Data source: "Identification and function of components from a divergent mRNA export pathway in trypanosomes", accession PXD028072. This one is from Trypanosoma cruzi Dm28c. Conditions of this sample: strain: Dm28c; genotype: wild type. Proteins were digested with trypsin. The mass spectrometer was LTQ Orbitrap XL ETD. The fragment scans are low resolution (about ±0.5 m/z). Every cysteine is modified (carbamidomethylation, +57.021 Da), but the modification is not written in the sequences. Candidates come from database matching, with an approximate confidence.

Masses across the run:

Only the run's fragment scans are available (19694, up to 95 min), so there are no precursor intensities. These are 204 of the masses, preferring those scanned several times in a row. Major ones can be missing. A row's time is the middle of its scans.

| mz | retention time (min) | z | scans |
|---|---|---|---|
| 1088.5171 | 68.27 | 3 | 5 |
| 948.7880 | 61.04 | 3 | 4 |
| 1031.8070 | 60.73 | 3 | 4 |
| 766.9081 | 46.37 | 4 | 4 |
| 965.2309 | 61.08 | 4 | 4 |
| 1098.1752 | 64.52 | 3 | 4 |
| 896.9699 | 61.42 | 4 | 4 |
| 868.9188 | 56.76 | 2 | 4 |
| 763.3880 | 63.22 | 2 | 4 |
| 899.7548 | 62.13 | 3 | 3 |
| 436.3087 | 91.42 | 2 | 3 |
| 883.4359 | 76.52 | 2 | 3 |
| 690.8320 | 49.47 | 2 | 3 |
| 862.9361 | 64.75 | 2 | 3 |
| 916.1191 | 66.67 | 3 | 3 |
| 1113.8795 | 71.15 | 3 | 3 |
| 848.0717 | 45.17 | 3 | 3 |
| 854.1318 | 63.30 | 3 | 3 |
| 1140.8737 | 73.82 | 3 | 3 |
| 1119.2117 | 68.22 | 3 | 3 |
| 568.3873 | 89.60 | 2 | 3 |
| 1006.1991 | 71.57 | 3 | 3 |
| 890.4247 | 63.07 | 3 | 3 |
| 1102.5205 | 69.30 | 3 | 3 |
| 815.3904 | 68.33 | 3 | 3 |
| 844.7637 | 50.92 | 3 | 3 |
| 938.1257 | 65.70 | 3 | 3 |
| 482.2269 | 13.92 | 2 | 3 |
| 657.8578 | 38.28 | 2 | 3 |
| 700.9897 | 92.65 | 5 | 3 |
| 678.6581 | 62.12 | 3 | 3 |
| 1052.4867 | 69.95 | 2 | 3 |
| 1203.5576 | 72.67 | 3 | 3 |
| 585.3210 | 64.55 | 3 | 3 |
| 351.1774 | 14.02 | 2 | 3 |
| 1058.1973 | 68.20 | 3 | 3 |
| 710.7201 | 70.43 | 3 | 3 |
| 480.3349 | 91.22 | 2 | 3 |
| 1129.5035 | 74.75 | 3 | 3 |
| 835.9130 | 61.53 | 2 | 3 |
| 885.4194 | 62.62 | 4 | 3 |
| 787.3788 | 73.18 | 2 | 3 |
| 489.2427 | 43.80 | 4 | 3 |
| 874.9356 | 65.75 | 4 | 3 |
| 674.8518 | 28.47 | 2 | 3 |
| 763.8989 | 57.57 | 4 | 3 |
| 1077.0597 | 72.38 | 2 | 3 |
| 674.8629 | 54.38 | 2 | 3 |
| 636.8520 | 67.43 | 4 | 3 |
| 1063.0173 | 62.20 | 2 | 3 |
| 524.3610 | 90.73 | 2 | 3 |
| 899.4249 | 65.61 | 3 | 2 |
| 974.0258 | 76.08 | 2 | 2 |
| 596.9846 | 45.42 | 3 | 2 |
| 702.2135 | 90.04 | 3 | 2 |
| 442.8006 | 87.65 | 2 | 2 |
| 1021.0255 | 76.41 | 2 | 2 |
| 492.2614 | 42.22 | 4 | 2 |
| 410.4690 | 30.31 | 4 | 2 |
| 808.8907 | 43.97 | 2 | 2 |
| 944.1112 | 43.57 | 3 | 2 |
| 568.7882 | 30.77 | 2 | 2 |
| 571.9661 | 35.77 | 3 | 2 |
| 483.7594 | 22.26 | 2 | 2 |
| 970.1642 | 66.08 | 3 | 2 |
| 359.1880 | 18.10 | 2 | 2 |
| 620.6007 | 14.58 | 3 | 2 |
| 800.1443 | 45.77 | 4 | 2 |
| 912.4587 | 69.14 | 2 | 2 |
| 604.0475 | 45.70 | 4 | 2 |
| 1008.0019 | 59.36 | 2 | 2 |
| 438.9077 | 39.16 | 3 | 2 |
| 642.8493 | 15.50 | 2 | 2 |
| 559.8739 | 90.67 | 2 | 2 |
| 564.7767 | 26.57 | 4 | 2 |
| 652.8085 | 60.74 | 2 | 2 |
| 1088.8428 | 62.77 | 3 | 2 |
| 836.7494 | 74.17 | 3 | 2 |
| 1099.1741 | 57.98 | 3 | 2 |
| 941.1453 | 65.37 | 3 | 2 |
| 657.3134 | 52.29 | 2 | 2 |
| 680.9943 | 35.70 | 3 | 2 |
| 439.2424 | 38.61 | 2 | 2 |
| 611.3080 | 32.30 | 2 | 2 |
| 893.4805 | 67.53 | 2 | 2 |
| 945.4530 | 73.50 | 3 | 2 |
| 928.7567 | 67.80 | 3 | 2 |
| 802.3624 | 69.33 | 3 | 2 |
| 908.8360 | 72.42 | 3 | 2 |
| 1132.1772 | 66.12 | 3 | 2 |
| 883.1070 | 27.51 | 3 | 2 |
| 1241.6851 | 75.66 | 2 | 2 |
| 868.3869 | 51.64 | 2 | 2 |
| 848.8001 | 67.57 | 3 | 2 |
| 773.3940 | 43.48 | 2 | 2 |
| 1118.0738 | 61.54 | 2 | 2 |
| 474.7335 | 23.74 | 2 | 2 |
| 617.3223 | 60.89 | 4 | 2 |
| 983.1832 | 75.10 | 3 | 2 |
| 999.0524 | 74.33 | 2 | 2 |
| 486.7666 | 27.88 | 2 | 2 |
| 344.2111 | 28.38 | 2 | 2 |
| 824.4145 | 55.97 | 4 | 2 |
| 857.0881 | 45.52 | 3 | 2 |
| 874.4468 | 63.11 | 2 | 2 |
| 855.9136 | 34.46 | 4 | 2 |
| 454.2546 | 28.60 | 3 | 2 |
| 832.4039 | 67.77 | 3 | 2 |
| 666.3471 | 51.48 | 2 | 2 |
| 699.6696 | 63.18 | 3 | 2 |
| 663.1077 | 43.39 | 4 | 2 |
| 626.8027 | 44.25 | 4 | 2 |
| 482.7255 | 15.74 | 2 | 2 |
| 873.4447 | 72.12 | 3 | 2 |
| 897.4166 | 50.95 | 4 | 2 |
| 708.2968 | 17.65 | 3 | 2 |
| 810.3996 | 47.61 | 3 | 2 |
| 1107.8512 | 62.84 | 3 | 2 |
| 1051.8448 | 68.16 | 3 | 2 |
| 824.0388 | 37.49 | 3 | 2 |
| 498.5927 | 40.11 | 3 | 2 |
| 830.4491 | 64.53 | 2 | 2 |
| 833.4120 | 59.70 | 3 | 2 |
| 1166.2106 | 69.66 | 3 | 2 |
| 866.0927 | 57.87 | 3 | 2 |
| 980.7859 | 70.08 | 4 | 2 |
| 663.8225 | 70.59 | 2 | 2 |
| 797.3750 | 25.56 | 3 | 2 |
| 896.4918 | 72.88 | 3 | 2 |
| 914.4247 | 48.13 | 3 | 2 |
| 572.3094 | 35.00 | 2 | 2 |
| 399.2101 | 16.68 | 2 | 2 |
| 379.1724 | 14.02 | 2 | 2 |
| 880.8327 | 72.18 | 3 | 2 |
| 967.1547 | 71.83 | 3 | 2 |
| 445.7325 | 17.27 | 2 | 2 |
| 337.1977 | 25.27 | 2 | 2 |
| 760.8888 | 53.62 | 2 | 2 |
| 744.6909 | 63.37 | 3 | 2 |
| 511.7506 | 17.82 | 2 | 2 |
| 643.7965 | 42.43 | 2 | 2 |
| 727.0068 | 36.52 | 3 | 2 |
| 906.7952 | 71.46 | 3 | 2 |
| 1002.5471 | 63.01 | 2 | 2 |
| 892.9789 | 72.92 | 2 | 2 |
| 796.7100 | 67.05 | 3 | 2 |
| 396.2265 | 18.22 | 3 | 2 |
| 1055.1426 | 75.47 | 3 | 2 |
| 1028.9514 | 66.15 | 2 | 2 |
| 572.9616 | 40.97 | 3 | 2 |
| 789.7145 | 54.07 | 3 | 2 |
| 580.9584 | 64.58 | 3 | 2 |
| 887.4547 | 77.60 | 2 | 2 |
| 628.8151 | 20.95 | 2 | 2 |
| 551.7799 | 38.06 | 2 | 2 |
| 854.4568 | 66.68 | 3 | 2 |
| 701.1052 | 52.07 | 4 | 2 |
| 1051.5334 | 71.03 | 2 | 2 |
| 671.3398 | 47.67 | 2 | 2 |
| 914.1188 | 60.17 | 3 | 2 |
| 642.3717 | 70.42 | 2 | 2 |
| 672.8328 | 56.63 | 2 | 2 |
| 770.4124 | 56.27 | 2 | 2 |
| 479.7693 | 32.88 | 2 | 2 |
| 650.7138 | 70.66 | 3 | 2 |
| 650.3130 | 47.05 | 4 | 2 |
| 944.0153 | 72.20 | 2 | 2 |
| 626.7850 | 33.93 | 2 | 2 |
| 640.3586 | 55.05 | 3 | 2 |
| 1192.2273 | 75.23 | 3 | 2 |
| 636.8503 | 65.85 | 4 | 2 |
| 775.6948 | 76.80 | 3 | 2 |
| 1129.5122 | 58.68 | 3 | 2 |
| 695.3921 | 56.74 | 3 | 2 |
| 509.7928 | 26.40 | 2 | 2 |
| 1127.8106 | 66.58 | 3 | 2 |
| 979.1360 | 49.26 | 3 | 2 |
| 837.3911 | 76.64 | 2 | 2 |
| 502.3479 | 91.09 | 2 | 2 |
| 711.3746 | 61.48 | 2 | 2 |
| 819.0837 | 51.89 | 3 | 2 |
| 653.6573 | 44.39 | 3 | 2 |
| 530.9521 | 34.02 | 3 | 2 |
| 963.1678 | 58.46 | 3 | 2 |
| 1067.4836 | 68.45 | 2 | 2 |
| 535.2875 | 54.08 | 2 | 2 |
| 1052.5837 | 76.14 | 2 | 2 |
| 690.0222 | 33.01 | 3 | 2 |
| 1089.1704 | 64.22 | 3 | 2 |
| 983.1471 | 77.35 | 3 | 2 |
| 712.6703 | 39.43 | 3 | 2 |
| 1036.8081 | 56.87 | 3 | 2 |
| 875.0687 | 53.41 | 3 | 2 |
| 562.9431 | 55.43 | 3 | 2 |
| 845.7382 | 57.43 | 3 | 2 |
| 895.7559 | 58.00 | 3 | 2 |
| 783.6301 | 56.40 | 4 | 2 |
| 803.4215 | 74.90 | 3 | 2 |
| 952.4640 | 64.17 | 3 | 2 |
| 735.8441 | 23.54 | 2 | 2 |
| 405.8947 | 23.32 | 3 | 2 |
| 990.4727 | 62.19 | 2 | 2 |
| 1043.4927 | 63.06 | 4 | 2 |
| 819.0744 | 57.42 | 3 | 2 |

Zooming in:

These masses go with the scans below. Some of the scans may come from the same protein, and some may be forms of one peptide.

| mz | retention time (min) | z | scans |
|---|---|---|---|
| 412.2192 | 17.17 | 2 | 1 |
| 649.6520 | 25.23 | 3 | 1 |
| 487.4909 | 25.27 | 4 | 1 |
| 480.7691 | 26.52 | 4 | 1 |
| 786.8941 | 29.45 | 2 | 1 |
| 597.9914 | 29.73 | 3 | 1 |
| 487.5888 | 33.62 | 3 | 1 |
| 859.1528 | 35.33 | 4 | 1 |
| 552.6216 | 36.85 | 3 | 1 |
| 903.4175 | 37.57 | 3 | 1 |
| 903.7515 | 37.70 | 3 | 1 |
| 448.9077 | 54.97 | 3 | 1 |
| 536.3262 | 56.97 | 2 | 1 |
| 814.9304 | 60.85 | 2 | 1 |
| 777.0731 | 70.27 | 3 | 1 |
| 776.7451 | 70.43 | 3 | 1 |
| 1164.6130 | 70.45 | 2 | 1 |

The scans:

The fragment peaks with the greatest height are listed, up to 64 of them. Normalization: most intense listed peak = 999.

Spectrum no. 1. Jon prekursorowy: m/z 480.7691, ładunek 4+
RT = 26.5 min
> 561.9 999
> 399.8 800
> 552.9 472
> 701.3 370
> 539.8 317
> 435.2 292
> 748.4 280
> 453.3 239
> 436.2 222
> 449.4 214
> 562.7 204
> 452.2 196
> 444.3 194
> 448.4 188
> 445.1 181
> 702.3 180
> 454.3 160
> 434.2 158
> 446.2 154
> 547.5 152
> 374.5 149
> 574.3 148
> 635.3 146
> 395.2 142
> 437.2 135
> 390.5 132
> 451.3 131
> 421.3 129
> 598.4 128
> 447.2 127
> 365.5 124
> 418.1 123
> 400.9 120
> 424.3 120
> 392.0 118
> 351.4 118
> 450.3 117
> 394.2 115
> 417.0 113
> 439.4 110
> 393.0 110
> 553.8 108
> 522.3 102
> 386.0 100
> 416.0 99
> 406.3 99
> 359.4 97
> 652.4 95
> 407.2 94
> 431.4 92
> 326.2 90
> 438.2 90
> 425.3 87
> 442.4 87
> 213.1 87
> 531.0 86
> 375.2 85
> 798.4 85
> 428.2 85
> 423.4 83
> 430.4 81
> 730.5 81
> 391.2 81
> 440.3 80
Sequences that fit:
* RSPEQTKPPTPPESIKK: high
Protein: Uncharacterized protein (TCDM_08375, V5ASD7)
Assigned peaks: 399.8: y7++ | 452.2: b4-H2O | 547.5: y10++ | 552.9: b10-H2O++ | 561.9: b10++ | 598.4: b5 | 701.3: y6 | 702.3: y6 isotope | 798.4: y7

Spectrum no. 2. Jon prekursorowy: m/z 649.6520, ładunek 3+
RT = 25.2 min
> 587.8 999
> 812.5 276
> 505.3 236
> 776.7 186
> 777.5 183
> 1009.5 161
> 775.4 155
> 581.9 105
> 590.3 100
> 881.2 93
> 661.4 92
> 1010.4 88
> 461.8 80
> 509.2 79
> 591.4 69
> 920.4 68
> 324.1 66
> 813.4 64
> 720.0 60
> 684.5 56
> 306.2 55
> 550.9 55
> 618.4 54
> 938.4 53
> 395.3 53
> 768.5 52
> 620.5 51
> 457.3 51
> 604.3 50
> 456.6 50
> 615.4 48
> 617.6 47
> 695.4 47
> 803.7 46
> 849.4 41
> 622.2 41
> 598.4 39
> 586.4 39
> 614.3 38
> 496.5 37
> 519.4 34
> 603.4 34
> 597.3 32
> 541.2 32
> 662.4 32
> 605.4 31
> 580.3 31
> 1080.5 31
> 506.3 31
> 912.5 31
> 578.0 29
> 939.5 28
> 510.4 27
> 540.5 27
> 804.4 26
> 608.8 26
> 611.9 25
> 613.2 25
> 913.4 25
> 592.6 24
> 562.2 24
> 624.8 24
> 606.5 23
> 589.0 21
Sequences that fit:
* SVHANADATAPHNAASTGVR: very high
Protein: Uncharacterized protein (TCDM_08375, V5ASD7)
Assigned peaks: 324.1: b3 | 395.3: b4 | 505.3: y10++ | 509.2: b5 | 510.4: b5 isotope | 519.4: y5 | 580.3: b6 | 587.8: y18+++ | 590.3: y6 | 661.4: y7 | 662.4: y7 isotope | 684.5: y14++ | 695.4: b7 | 720.0: y15++ | 775.4: y8 | 776.7: y16++ | 812.5: y17++ | 849.4: b9-H2O | 881.2: y18++ | 912.5: y9 | 920.4: b10-H2O | 938.4: b10 | 939.5: b10 isotope | 1009.5: y10 | 1010.4: y10 isotope | 1080.5: y11

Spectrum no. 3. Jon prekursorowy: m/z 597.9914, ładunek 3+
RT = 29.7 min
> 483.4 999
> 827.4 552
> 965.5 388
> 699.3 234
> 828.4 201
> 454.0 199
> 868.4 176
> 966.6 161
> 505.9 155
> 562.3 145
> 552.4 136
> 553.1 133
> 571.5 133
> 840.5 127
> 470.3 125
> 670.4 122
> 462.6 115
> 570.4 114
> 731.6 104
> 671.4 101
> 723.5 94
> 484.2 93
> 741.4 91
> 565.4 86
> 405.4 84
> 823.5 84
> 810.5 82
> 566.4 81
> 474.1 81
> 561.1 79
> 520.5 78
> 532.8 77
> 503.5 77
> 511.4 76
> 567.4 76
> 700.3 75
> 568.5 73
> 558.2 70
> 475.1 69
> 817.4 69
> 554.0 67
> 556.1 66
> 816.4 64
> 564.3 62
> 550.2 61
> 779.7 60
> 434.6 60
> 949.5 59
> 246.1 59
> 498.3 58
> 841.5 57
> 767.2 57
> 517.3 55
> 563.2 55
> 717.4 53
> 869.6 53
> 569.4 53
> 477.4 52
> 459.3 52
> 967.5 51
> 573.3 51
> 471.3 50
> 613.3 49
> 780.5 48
Compared with scan 1, this peptide measures about 128.09 Da lighter. Shifted by that mass, divided by the ion's charge: that scan's b5 to 470.3 (b4 here), y6 to 573.3 (y5 here), y7 to 670.4 (y6 here), y10++ to 483.4 (y9++ here).
Sequences that fit:
* RSPEQTKPPTPPESIK: very high
Protein: Uncharacterized protein (TCDM_08375, V5ASD7)
Assigned peaks: 462.6: b8++ | 470.3: b4 | 471.3: b4 isotope | 483.4: y9++ | 573.3: y5 | 670.4: y6 | 699.3: b6 | 700.3: b6 isotope | 723.5: b13++ | 823.5: b15++ | 827.4: b7 | 828.4: b7 isotope | 868.4: y8 | 869.6: y8 isotope | 965.5: y9 | 966.6: y9 isotope

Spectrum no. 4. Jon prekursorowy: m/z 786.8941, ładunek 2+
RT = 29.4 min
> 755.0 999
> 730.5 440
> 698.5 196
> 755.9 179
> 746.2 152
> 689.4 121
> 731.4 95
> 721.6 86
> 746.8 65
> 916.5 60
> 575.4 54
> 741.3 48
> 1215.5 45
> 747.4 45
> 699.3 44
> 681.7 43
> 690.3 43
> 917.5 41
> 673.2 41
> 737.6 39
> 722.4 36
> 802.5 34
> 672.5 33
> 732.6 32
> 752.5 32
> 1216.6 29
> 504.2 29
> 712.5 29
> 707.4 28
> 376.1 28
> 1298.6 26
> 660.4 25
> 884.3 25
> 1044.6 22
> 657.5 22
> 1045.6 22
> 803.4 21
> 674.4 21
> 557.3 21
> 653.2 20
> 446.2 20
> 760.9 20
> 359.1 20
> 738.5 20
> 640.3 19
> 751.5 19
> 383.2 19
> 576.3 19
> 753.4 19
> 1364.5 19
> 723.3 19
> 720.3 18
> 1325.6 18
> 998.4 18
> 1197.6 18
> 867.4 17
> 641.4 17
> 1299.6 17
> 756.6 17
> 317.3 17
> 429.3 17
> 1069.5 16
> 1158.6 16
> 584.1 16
Sequences that fit:
* IPM(ox)GNQNLNAQQTK: very high
Protein: Uncharacterized protein (TCDM_08375, V5ASD7)
Assigned peaks: 376.1: y3 | 504.2: y4 | 557.3: y5-H2O | 575.4: y5 | 576.3: y5 isotope | 689.4: y6 | 690.3: y6 isotope | 721.6: y13-H2O++ | 730.5: y13++ | 802.5: y7 | 803.4: y7 isotope | 884.3: b8 | 916.5: y8 | 917.5: y8 isotope | 1044.6: y9 | 1069.5: b10 | 1215.5: y11 | 1216.6: y11 isotope | 1325.6: b12

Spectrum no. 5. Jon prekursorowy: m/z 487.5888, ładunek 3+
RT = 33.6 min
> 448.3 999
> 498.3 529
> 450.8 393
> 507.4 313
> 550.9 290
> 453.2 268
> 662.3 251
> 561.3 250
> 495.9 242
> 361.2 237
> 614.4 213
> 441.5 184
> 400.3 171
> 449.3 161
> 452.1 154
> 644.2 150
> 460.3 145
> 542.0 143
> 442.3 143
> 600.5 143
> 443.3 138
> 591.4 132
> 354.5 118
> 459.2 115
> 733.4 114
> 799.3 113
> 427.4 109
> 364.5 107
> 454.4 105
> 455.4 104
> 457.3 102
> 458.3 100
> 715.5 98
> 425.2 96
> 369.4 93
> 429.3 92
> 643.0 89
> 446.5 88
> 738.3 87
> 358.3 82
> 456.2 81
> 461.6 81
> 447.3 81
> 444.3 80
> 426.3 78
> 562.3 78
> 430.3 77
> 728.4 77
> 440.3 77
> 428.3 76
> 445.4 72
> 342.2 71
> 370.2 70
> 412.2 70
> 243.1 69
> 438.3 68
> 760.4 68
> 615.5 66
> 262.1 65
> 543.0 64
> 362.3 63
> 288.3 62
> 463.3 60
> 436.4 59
Sequences that fit:
* NKVEPCATLSVSR: very high
Protein: Uncharacterized protein (TCDM_08375, V5ASD7)
Assigned peaks: 243.1: b2 | 262.1: y2 | 342.2: b3 | 361.2: y3 | 362.3: y3 isotope | 400.3: b7++ | 438.3: y8-H2O++ | 448.3: y4 | 449.3: y4 isotope | 450.8: b8++ | 453.2: b4-H2O | 454.4: b4-H2O isotope | 495.9: y9++ | 498.3: b9-H2O++ | 507.4: b9++ | 550.9: b10++ | 561.3: y5 | 562.3: y5 isotope | 591.4: b11-H2O++ | 600.5: b11++ | 662.3: y6 | 728.4: b6 | 733.4: y7 | 799.3: b7

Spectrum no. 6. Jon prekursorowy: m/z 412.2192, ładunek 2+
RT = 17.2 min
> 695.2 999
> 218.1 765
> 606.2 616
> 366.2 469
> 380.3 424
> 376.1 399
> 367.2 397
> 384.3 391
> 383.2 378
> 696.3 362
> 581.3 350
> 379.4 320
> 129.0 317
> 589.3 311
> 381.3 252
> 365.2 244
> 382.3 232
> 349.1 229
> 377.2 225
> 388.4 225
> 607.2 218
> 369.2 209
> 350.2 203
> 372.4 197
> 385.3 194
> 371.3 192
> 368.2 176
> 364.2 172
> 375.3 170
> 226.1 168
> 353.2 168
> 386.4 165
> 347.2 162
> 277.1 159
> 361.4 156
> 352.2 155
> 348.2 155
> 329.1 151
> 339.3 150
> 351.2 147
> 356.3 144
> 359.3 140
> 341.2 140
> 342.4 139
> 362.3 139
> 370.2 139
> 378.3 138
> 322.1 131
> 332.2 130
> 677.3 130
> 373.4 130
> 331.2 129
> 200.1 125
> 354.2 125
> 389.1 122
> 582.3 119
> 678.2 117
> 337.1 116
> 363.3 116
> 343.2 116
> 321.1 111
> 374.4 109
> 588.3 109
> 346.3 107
Sequences that fit:
* KNYAEAK: moderate
Protein: Uncharacterized protein (TCDM_08375, V5ASD7), if the peptide is right
Assigned peaks: 129.0: y1-H2O | 200.1: y2-H2O | 218.1: y2 | 226.1: b2-NH3 | 329.1: y3-H2O | 347.2: y3 | 389.1: b3-NH3 | 581.3: y5 | 582.3: y5 isotope | 588.3: b5-H2O | 606.2: b5 | 607.2: b5 isotope | 677.3: b6 | 695.2: y6 | 696.3: y6 isotope

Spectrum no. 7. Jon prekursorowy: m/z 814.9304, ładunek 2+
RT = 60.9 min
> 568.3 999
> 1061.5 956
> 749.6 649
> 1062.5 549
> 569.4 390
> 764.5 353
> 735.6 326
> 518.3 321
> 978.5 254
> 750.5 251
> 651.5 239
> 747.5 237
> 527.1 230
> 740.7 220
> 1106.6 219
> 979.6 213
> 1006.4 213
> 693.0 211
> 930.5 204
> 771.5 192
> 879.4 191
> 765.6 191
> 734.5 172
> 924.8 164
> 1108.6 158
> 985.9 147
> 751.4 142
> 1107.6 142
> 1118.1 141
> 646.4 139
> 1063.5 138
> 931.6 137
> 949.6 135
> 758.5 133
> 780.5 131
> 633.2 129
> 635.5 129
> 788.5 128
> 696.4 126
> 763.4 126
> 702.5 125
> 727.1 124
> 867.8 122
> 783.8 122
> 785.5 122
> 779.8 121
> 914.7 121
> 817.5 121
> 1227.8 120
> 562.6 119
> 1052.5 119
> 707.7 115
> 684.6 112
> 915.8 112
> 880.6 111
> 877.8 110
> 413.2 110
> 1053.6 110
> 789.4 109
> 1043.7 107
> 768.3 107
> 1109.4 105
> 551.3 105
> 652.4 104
Sequences that fit:
* KQDPVPVDVQYDLL: very high
Protein: GPI-anchor transamidase subunit 8 (TCDM_02330, V5BWA3)
Assigned peaks: 551.3: b5-NH3 | 568.3: b5 | 569.4: b5 isotope | 749.6: b13++ | 764.5: b7 | 765.6: b7 isotope | 879.4: b8 | 880.6: b8 isotope | 978.5: b9 | 1061.5: y9 | 1062.5: y9 isotope | 1106.6: b10 | 1107.6: b10 isotope

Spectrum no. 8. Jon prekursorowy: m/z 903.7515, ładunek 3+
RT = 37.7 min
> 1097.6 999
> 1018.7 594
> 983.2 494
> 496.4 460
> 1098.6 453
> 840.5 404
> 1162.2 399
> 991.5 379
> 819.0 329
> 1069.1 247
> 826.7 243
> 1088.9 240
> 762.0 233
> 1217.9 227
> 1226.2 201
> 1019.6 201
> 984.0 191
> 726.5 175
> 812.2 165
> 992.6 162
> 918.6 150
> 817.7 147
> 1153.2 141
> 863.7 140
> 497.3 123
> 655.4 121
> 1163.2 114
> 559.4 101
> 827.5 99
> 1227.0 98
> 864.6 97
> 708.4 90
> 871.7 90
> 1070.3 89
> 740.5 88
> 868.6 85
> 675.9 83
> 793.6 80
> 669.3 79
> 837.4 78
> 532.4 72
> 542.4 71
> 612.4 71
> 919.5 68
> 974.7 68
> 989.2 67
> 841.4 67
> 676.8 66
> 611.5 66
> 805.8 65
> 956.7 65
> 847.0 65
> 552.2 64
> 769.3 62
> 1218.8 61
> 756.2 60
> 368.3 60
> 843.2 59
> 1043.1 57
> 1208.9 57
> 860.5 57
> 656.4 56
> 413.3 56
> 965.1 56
Sequences that fit:
* EQQEGTAEALEATETEPPQHGSNVR via the M+1 peak: very high
Protein: Uncharacterized protein (TCDM_08375, V5ASD7)
Assigned peaks: 368.3: b3-H2O | 496.4: y9++ | 532.4: y5 | 611.5: y11++ | 655.4: b6-H2O | 656.4: b6-H2O isotope | 669.3: y6 | 675.9: y12++ | 726.5: y13++ | 762.0: y14++ | 826.7: y15++ | 918.6: y17++ | 956.7: b18++ | 983.2: y18++ | 991.5: y9 | 992.6: y9 isotope | 1018.7: y19++ | 1069.1: y20++ | 1097.6: y21++ | 1162.2: y22++ | 1226.2: y23++

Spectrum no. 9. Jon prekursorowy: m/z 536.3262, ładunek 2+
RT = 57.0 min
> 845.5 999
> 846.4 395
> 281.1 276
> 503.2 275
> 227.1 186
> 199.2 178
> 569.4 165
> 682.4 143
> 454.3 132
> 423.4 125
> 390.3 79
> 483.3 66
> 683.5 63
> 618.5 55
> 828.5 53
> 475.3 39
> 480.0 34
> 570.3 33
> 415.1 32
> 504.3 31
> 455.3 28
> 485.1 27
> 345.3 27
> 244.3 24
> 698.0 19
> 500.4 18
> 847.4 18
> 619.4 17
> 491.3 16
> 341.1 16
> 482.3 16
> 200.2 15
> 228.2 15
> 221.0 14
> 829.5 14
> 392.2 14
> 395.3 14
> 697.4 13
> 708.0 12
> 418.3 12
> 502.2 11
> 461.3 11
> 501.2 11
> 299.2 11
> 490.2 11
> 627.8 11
Sequences that fit:
* LIYLDPLPK: very high
Protein: Uncharacterized protein (TCDM_08375, V5ASD7)
Assigned peaks: 199.2: a2 | 227.1: b2 or y2-NH3 | 244.3: y2 | 390.3: b3 | 423.4: y7++ | 454.3: y4 | 455.3: y4 isotope | 475.3: a4 | 480.0: y8++ | 503.2: b4 | 504.3: b4 isotope | 569.4: y5 | 570.3: y5 isotope | 618.5: b5 | 619.4: b5 isotope | 682.4: y6 | 683.5: y6 isotope | 828.5: b7 | 829.5: b7 isotope | 845.5: y7 | 846.4: y7 isotope

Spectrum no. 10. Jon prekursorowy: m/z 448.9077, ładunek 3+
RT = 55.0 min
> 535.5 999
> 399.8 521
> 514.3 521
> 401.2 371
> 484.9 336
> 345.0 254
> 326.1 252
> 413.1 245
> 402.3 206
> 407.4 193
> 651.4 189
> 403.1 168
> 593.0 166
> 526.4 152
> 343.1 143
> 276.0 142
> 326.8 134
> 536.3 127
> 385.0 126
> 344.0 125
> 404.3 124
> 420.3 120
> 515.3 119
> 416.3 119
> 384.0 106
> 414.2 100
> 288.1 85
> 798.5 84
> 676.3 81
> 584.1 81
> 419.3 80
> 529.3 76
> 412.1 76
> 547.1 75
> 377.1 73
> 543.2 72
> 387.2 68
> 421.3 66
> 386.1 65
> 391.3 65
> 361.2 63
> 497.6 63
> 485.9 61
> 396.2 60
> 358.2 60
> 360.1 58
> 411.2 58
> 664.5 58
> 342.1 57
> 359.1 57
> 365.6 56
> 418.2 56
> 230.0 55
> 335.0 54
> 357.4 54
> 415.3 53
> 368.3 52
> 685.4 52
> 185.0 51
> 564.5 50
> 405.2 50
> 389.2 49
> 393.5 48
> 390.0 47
Sequences that fit:
* CDTAVFHLILR: very high
Protein: Uncharacterized protein (TCDM_08375, V5ASD7)
Assigned peaks: 276.0: b2 | 288.1: y2 | 326.1: y5++ | 377.1: b3 | 399.8: y6++ | 401.2: y3 | 407.4: b7-H2O++ | 416.3: b7++ | 484.9: y8++ | 514.3: y4 | 515.3: y4 isotope | 535.5: y9++ | 547.1: b5 | 593.0: y10++ | 651.4: y5 | 798.5: y6

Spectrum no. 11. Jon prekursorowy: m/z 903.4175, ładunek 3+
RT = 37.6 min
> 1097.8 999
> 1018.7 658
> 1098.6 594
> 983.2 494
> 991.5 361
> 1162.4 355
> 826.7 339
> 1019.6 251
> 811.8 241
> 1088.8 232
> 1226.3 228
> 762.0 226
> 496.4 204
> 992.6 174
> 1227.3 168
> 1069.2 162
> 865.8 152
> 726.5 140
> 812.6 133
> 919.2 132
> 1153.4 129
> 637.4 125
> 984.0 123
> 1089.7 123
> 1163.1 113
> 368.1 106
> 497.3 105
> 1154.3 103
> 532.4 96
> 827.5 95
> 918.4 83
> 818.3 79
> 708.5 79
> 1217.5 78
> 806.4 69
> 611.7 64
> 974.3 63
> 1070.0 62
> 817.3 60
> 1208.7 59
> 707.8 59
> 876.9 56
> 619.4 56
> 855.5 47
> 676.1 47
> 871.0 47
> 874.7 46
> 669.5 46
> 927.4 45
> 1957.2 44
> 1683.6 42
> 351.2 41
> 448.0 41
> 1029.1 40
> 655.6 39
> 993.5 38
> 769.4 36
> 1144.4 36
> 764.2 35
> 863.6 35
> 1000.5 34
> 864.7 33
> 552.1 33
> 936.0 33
Sequences that fit:
* EQQEGTAEALEATETEPPQHGSNVR: very high
Protein: Uncharacterized protein (TCDM_08375, V5ASD7)
Assigned peaks: 368.1: b3-H2O | 496.4: y9++ | 532.4: y5 | 669.5: y6 | 676.1: y12++ | 726.5: y13++ | 762.0: y14++ | 811.8: y23-H2O+++ | 826.7: y15++ | 855.5: b8-H2O | 918.4: y17++ | 927.4: b9-NH3 | 983.2: y18++ | 991.5: y9 | 992.6: y9 isotope | 1018.7: y19++ | 1069.2: y20++ | 1088.8: b20++ or y21-H2O++ | 1097.8: y21++ | 1153.4: y22-H2O++ or y22-NH3++ | 1162.4: y22++ | 1226.3: y23++

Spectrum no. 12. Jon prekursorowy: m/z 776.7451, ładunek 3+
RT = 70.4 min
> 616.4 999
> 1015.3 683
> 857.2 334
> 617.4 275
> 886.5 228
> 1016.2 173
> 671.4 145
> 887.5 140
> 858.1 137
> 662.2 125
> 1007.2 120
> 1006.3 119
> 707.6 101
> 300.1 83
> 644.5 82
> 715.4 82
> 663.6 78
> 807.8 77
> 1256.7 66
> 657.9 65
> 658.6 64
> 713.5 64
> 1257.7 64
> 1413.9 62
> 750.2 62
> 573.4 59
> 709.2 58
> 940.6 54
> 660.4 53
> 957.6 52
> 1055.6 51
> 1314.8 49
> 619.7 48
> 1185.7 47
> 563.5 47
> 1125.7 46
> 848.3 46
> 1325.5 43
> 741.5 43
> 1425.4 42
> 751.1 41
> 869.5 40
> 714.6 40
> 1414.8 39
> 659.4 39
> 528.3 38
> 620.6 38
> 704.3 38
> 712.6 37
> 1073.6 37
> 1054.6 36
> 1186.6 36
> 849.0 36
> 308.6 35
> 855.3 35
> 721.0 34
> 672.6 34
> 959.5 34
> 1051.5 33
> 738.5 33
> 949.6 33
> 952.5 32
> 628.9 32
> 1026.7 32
Sequences that fit:
* DALPYVNSVLIASVNGVPADSAR: high
Protein: Uncharacterized protein (TCDM_08375, V5ASD7)
Assigned peaks: 300.1: b3 | 616.4: y6 | 617.4: y6 isotope | 715.4: y7 | 857.2: b17++ | 869.5: y9-NH3 | 886.5: y9 | 887.5: y9 isotope | 959.5: b9 | 1006.3: y20-H2O++ | 1015.3: y20++ | 1185.7: b11 | 1186.6: b11 isotope

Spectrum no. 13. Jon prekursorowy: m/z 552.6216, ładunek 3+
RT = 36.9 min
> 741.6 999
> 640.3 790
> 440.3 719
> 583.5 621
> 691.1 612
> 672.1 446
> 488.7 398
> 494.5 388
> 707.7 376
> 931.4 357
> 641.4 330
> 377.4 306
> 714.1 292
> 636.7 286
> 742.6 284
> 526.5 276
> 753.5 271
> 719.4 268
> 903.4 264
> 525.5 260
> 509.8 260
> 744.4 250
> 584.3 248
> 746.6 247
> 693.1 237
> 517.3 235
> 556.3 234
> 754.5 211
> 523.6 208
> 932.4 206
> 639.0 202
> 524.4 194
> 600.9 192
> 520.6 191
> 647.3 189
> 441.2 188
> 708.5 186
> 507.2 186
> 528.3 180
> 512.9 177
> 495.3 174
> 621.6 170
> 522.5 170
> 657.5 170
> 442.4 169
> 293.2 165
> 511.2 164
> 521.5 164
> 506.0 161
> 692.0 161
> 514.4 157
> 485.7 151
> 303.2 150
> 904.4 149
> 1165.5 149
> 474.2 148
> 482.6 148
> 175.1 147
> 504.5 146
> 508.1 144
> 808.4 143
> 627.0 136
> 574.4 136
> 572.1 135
Sequences that fit:
* SSTSKPWELSIHQR: very high
Protein: Uncharacterized protein (TCDM_08375, V5ASD7)
Assigned peaks: 175.1: y1 or b2 | 303.2: y2 | 377.4: y6++ | 440.3: y3 | 441.2: y3 isotope | 474.2: b5-NH3 | 494.5: y12+++ or b13+++ | 583.5: y9++ | 640.3: y5 | 641.4: y5 isotope | 647.3: y10++ | 691.1: y11++ | 741.6: y12++ or b13++ | 753.5: y6 | 903.4: b8 | 904.4: b8 isotope | 1165.5: y9

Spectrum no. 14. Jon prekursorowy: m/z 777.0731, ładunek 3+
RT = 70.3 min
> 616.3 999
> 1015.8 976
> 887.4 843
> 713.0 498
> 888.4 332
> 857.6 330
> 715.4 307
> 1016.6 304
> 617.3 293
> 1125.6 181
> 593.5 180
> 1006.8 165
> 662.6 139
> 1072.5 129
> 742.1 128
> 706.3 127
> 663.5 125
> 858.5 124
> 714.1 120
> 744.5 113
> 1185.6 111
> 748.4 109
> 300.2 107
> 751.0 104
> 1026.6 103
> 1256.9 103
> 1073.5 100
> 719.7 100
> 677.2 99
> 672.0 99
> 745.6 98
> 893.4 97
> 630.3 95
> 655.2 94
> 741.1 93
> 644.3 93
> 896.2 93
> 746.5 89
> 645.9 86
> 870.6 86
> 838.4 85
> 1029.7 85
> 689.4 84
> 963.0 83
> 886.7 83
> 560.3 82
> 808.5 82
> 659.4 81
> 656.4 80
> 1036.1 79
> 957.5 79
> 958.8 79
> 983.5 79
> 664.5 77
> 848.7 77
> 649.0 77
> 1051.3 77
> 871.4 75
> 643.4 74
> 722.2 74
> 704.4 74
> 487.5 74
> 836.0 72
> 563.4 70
Compared with scan 12, the neutral mass is about 0.98 Da heavier. The peaks in common include that scan's b3, b11, b17++, y6, y7 and y20++.
Sequences that fit:
* DALPYVNSVLIASVN(deam)GVPADSAR: high
Protein: Uncharacterized protein (TCDM_08375, V5ASD7)
Assigned peaks: 300.2: b3 | 560.3: b5 | 593.5: b11++ | 616.3: y6 | 617.3: y6 isotope | 659.4: b6 | 713.0: b14-H2O++ | 715.4: y7 | 722.2: b14++ | 836.0: y17++ | 848.7: b17-H2O++ | 857.6: b17++ | 887.4: y9 | 888.4: y9 isotope | 1015.8: y20++ | 1072.5: b10 or y21++ | 1185.6: b11 | 1256.9: b12

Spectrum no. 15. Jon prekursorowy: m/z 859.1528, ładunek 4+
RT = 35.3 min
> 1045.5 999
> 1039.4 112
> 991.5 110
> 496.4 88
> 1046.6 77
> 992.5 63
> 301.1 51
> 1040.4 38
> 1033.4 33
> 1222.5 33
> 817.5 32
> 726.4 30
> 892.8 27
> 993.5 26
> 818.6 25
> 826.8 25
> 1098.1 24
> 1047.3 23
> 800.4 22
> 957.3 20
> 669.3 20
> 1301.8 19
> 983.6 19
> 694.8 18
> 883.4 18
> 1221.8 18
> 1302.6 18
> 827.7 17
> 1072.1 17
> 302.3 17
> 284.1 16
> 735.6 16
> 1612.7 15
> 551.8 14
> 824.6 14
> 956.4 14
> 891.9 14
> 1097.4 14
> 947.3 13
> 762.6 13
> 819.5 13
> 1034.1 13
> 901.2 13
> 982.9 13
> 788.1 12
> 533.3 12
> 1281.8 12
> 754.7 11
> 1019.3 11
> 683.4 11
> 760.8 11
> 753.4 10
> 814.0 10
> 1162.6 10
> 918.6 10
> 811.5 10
Compared with scan 11, this peptide measures about 725.35 Da heavier. Shared peaks include that scan's y6, y9 and y9++.
Sequences that fit:
* YHPAEKEQQEGTAEALEATETEPPQHGSNVR: high
Protein: Uncharacterized protein (TCDM_08375, V5ASD7)
Assigned peaks: 301.1: b2 | 496.4: y9++ | 669.3: y6 | 726.4: b6 | 817.5: y15-H2O++ | 991.5: y9 | 992.5: y9 isotope | 1039.4: y29-H2O+++ | 1045.5: y29+++

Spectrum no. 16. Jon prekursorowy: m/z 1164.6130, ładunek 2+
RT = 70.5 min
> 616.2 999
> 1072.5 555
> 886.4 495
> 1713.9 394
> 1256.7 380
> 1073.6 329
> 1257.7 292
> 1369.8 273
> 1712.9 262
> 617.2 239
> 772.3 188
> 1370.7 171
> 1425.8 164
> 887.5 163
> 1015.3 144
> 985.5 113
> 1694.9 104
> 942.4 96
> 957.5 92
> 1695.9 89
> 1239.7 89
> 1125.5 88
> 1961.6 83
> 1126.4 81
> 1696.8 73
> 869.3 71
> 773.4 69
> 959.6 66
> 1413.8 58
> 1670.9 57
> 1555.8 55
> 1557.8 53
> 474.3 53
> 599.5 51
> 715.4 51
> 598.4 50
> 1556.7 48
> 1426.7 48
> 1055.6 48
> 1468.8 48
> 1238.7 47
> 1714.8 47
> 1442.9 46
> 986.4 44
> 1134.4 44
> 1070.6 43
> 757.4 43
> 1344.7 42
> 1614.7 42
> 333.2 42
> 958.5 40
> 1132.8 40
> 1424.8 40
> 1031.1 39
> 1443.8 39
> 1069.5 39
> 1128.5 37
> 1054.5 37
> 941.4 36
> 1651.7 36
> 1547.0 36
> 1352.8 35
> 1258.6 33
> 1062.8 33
The same neutral mass as scan 12, at another charge and at about the same time. Shared peaks include scan 12's b9, y6, y7, y9 and y20++.
Sequences that fit:
* DALPYVNSVLIASVNGVPADSAR: very high
Protein: Uncharacterized protein (TCDM_08375, V5ASD7)
Assigned peaks: 333.2: y3 | 598.4: y6-H2O | 616.2: y6 | 617.2: y6 isotope | 715.4: y7 | 772.3: y8 | 869.3: y9-NH3 | 886.4: y9 | 887.5: y9 isotope | 941.4: b9-H2O | 942.4: b9-NH3 | 957.5: y19-H2O++ | 959.6: b9 | 985.5: y10 | 986.4: y10 isotope | 1015.3: y20++ | 1072.5: y11 | 1073.6: y11 isotope | 1125.5: y12-H2O | 1239.7: b12-NH3 | 1256.7: y13 or b12 | 1352.8: y14-NH3 | 1369.8: y14 | 1370.7: y14 isotope | 1424.8: b14-H2O | 1425.8: b14-NH3 | 1426.7: b14-NH3 isotope | 1442.9: b14 | 1443.8: b14 isotope | 1468.8: y15 | 1555.8: y16 | 1694.9: b17-H2O | 1712.9: b17

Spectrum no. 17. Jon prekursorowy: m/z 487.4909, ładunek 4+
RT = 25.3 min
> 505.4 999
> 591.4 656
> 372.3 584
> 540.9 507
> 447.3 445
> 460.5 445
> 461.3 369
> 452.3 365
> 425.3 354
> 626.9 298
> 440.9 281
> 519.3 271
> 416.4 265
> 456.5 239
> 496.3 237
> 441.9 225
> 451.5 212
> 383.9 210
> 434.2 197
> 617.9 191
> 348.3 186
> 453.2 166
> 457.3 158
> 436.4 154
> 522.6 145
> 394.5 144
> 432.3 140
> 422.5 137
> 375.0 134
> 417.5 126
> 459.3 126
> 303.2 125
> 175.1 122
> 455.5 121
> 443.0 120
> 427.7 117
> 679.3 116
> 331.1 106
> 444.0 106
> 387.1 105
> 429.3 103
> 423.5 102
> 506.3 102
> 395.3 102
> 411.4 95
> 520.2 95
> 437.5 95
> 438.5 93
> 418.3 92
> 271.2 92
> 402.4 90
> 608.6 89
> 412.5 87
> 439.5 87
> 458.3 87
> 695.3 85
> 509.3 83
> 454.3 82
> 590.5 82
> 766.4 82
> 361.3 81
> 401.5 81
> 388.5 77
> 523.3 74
The same neutral mass as scan 2, in a different charge state and at about the same time. Shared peaks include that scan's b5, b7, y5, y6 and y10++.
Sequences that fit:
* SVHANADATAPHNAASTGVR: very high
Protein: Uncharacterized protein (TCDM_08375, V5ASD7)
Assigned peaks: 175.1: y1 | 331.1: y3 | 348.3: b7++ | 383.9: b8++ | 432.3: y4 | 505.4: y10++ | 509.3: b5 | 519.3: y5 | 520.2: y5 isotope | 540.9: y11++ | 590.5: y6 | 591.4: y12++ | 626.9: y13++ | 679.3: b14++ | 695.3: b7 | 766.4: b8

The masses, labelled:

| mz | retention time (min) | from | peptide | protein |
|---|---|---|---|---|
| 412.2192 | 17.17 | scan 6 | KNYAEAK (uncertain) | Uncharacterized protein (V5ASD7), if the peptide is right |
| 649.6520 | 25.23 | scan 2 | SVHANADATAPHNAASTGVR | Uncharacterized protein (V5ASD7) |
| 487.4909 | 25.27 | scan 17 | SVHANADATAPHNAASTGVR | Uncharacterized protein (V5ASD7) |
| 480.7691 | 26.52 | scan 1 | RSPEQTKPPTPPESIKK | Uncharacterized protein (V5ASD7) |
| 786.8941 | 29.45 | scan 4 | IPM(ox)GNQNLNAQQTK | Uncharacterized protein (V5ASD7) |
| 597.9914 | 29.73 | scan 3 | RSPEQTKPPTPPESIK | Uncharacterized protein (V5ASD7) |
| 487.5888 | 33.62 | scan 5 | NKVEPCATLSVSR | Uncharacterized protein (V5ASD7) |
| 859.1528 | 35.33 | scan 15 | YHPAEKEQQEGTAEALEATETEPPQHGSNVR | Uncharacterized protein (V5ASD7) |
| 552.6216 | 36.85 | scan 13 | SSTSKPWELSIHQR | Uncharacterized protein (V5ASD7) |
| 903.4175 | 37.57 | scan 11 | EQQEGTAEALEATETEPPQHGSNVR | Uncharacterized protein (V5ASD7) |
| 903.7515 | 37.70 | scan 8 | EQQEGTAEALEATETEPPQHGSNVR via the M+1 peak | Uncharacterized protein (V5ASD7) |
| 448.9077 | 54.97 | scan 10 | CDTAVFHLILR | Uncharacterized protein (V5ASD7) |
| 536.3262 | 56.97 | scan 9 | LIYLDPLPK | Uncharacterized protein (V5ASD7) |
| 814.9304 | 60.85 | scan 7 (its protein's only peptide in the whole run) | KQDPVPVDVQYDLL | GPI-anchor transamidase subunit 8 (V5BWA3) (rests on one peptide) |
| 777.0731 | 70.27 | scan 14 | DALPYVNSVLIASVN(deam)GVPADSAR | Uncharacterized protein (V5ASD7) |
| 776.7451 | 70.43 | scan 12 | DALPYVNSVLIASVNGVPADSAR | Uncharacterized protein (V5ASD7) |
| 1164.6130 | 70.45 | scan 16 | DALPYVNSVLIASVNGVPADSAR | Uncharacterized protein (V5ASD7) |

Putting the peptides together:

- Scans 1, 2, 3, 4, 5, 8, 9, 10, 11, 12, 13, 14, 15, 16 and 17: 11 peptides of Uncharacterized protein (TCDM_08375, V5ASD7). These scans cover residues 27-53, 56-64, 80-102, 111-121, 125-155, 178-191, 198-214 and 218-237 of its 260 residues. Scan 6 may belong here too.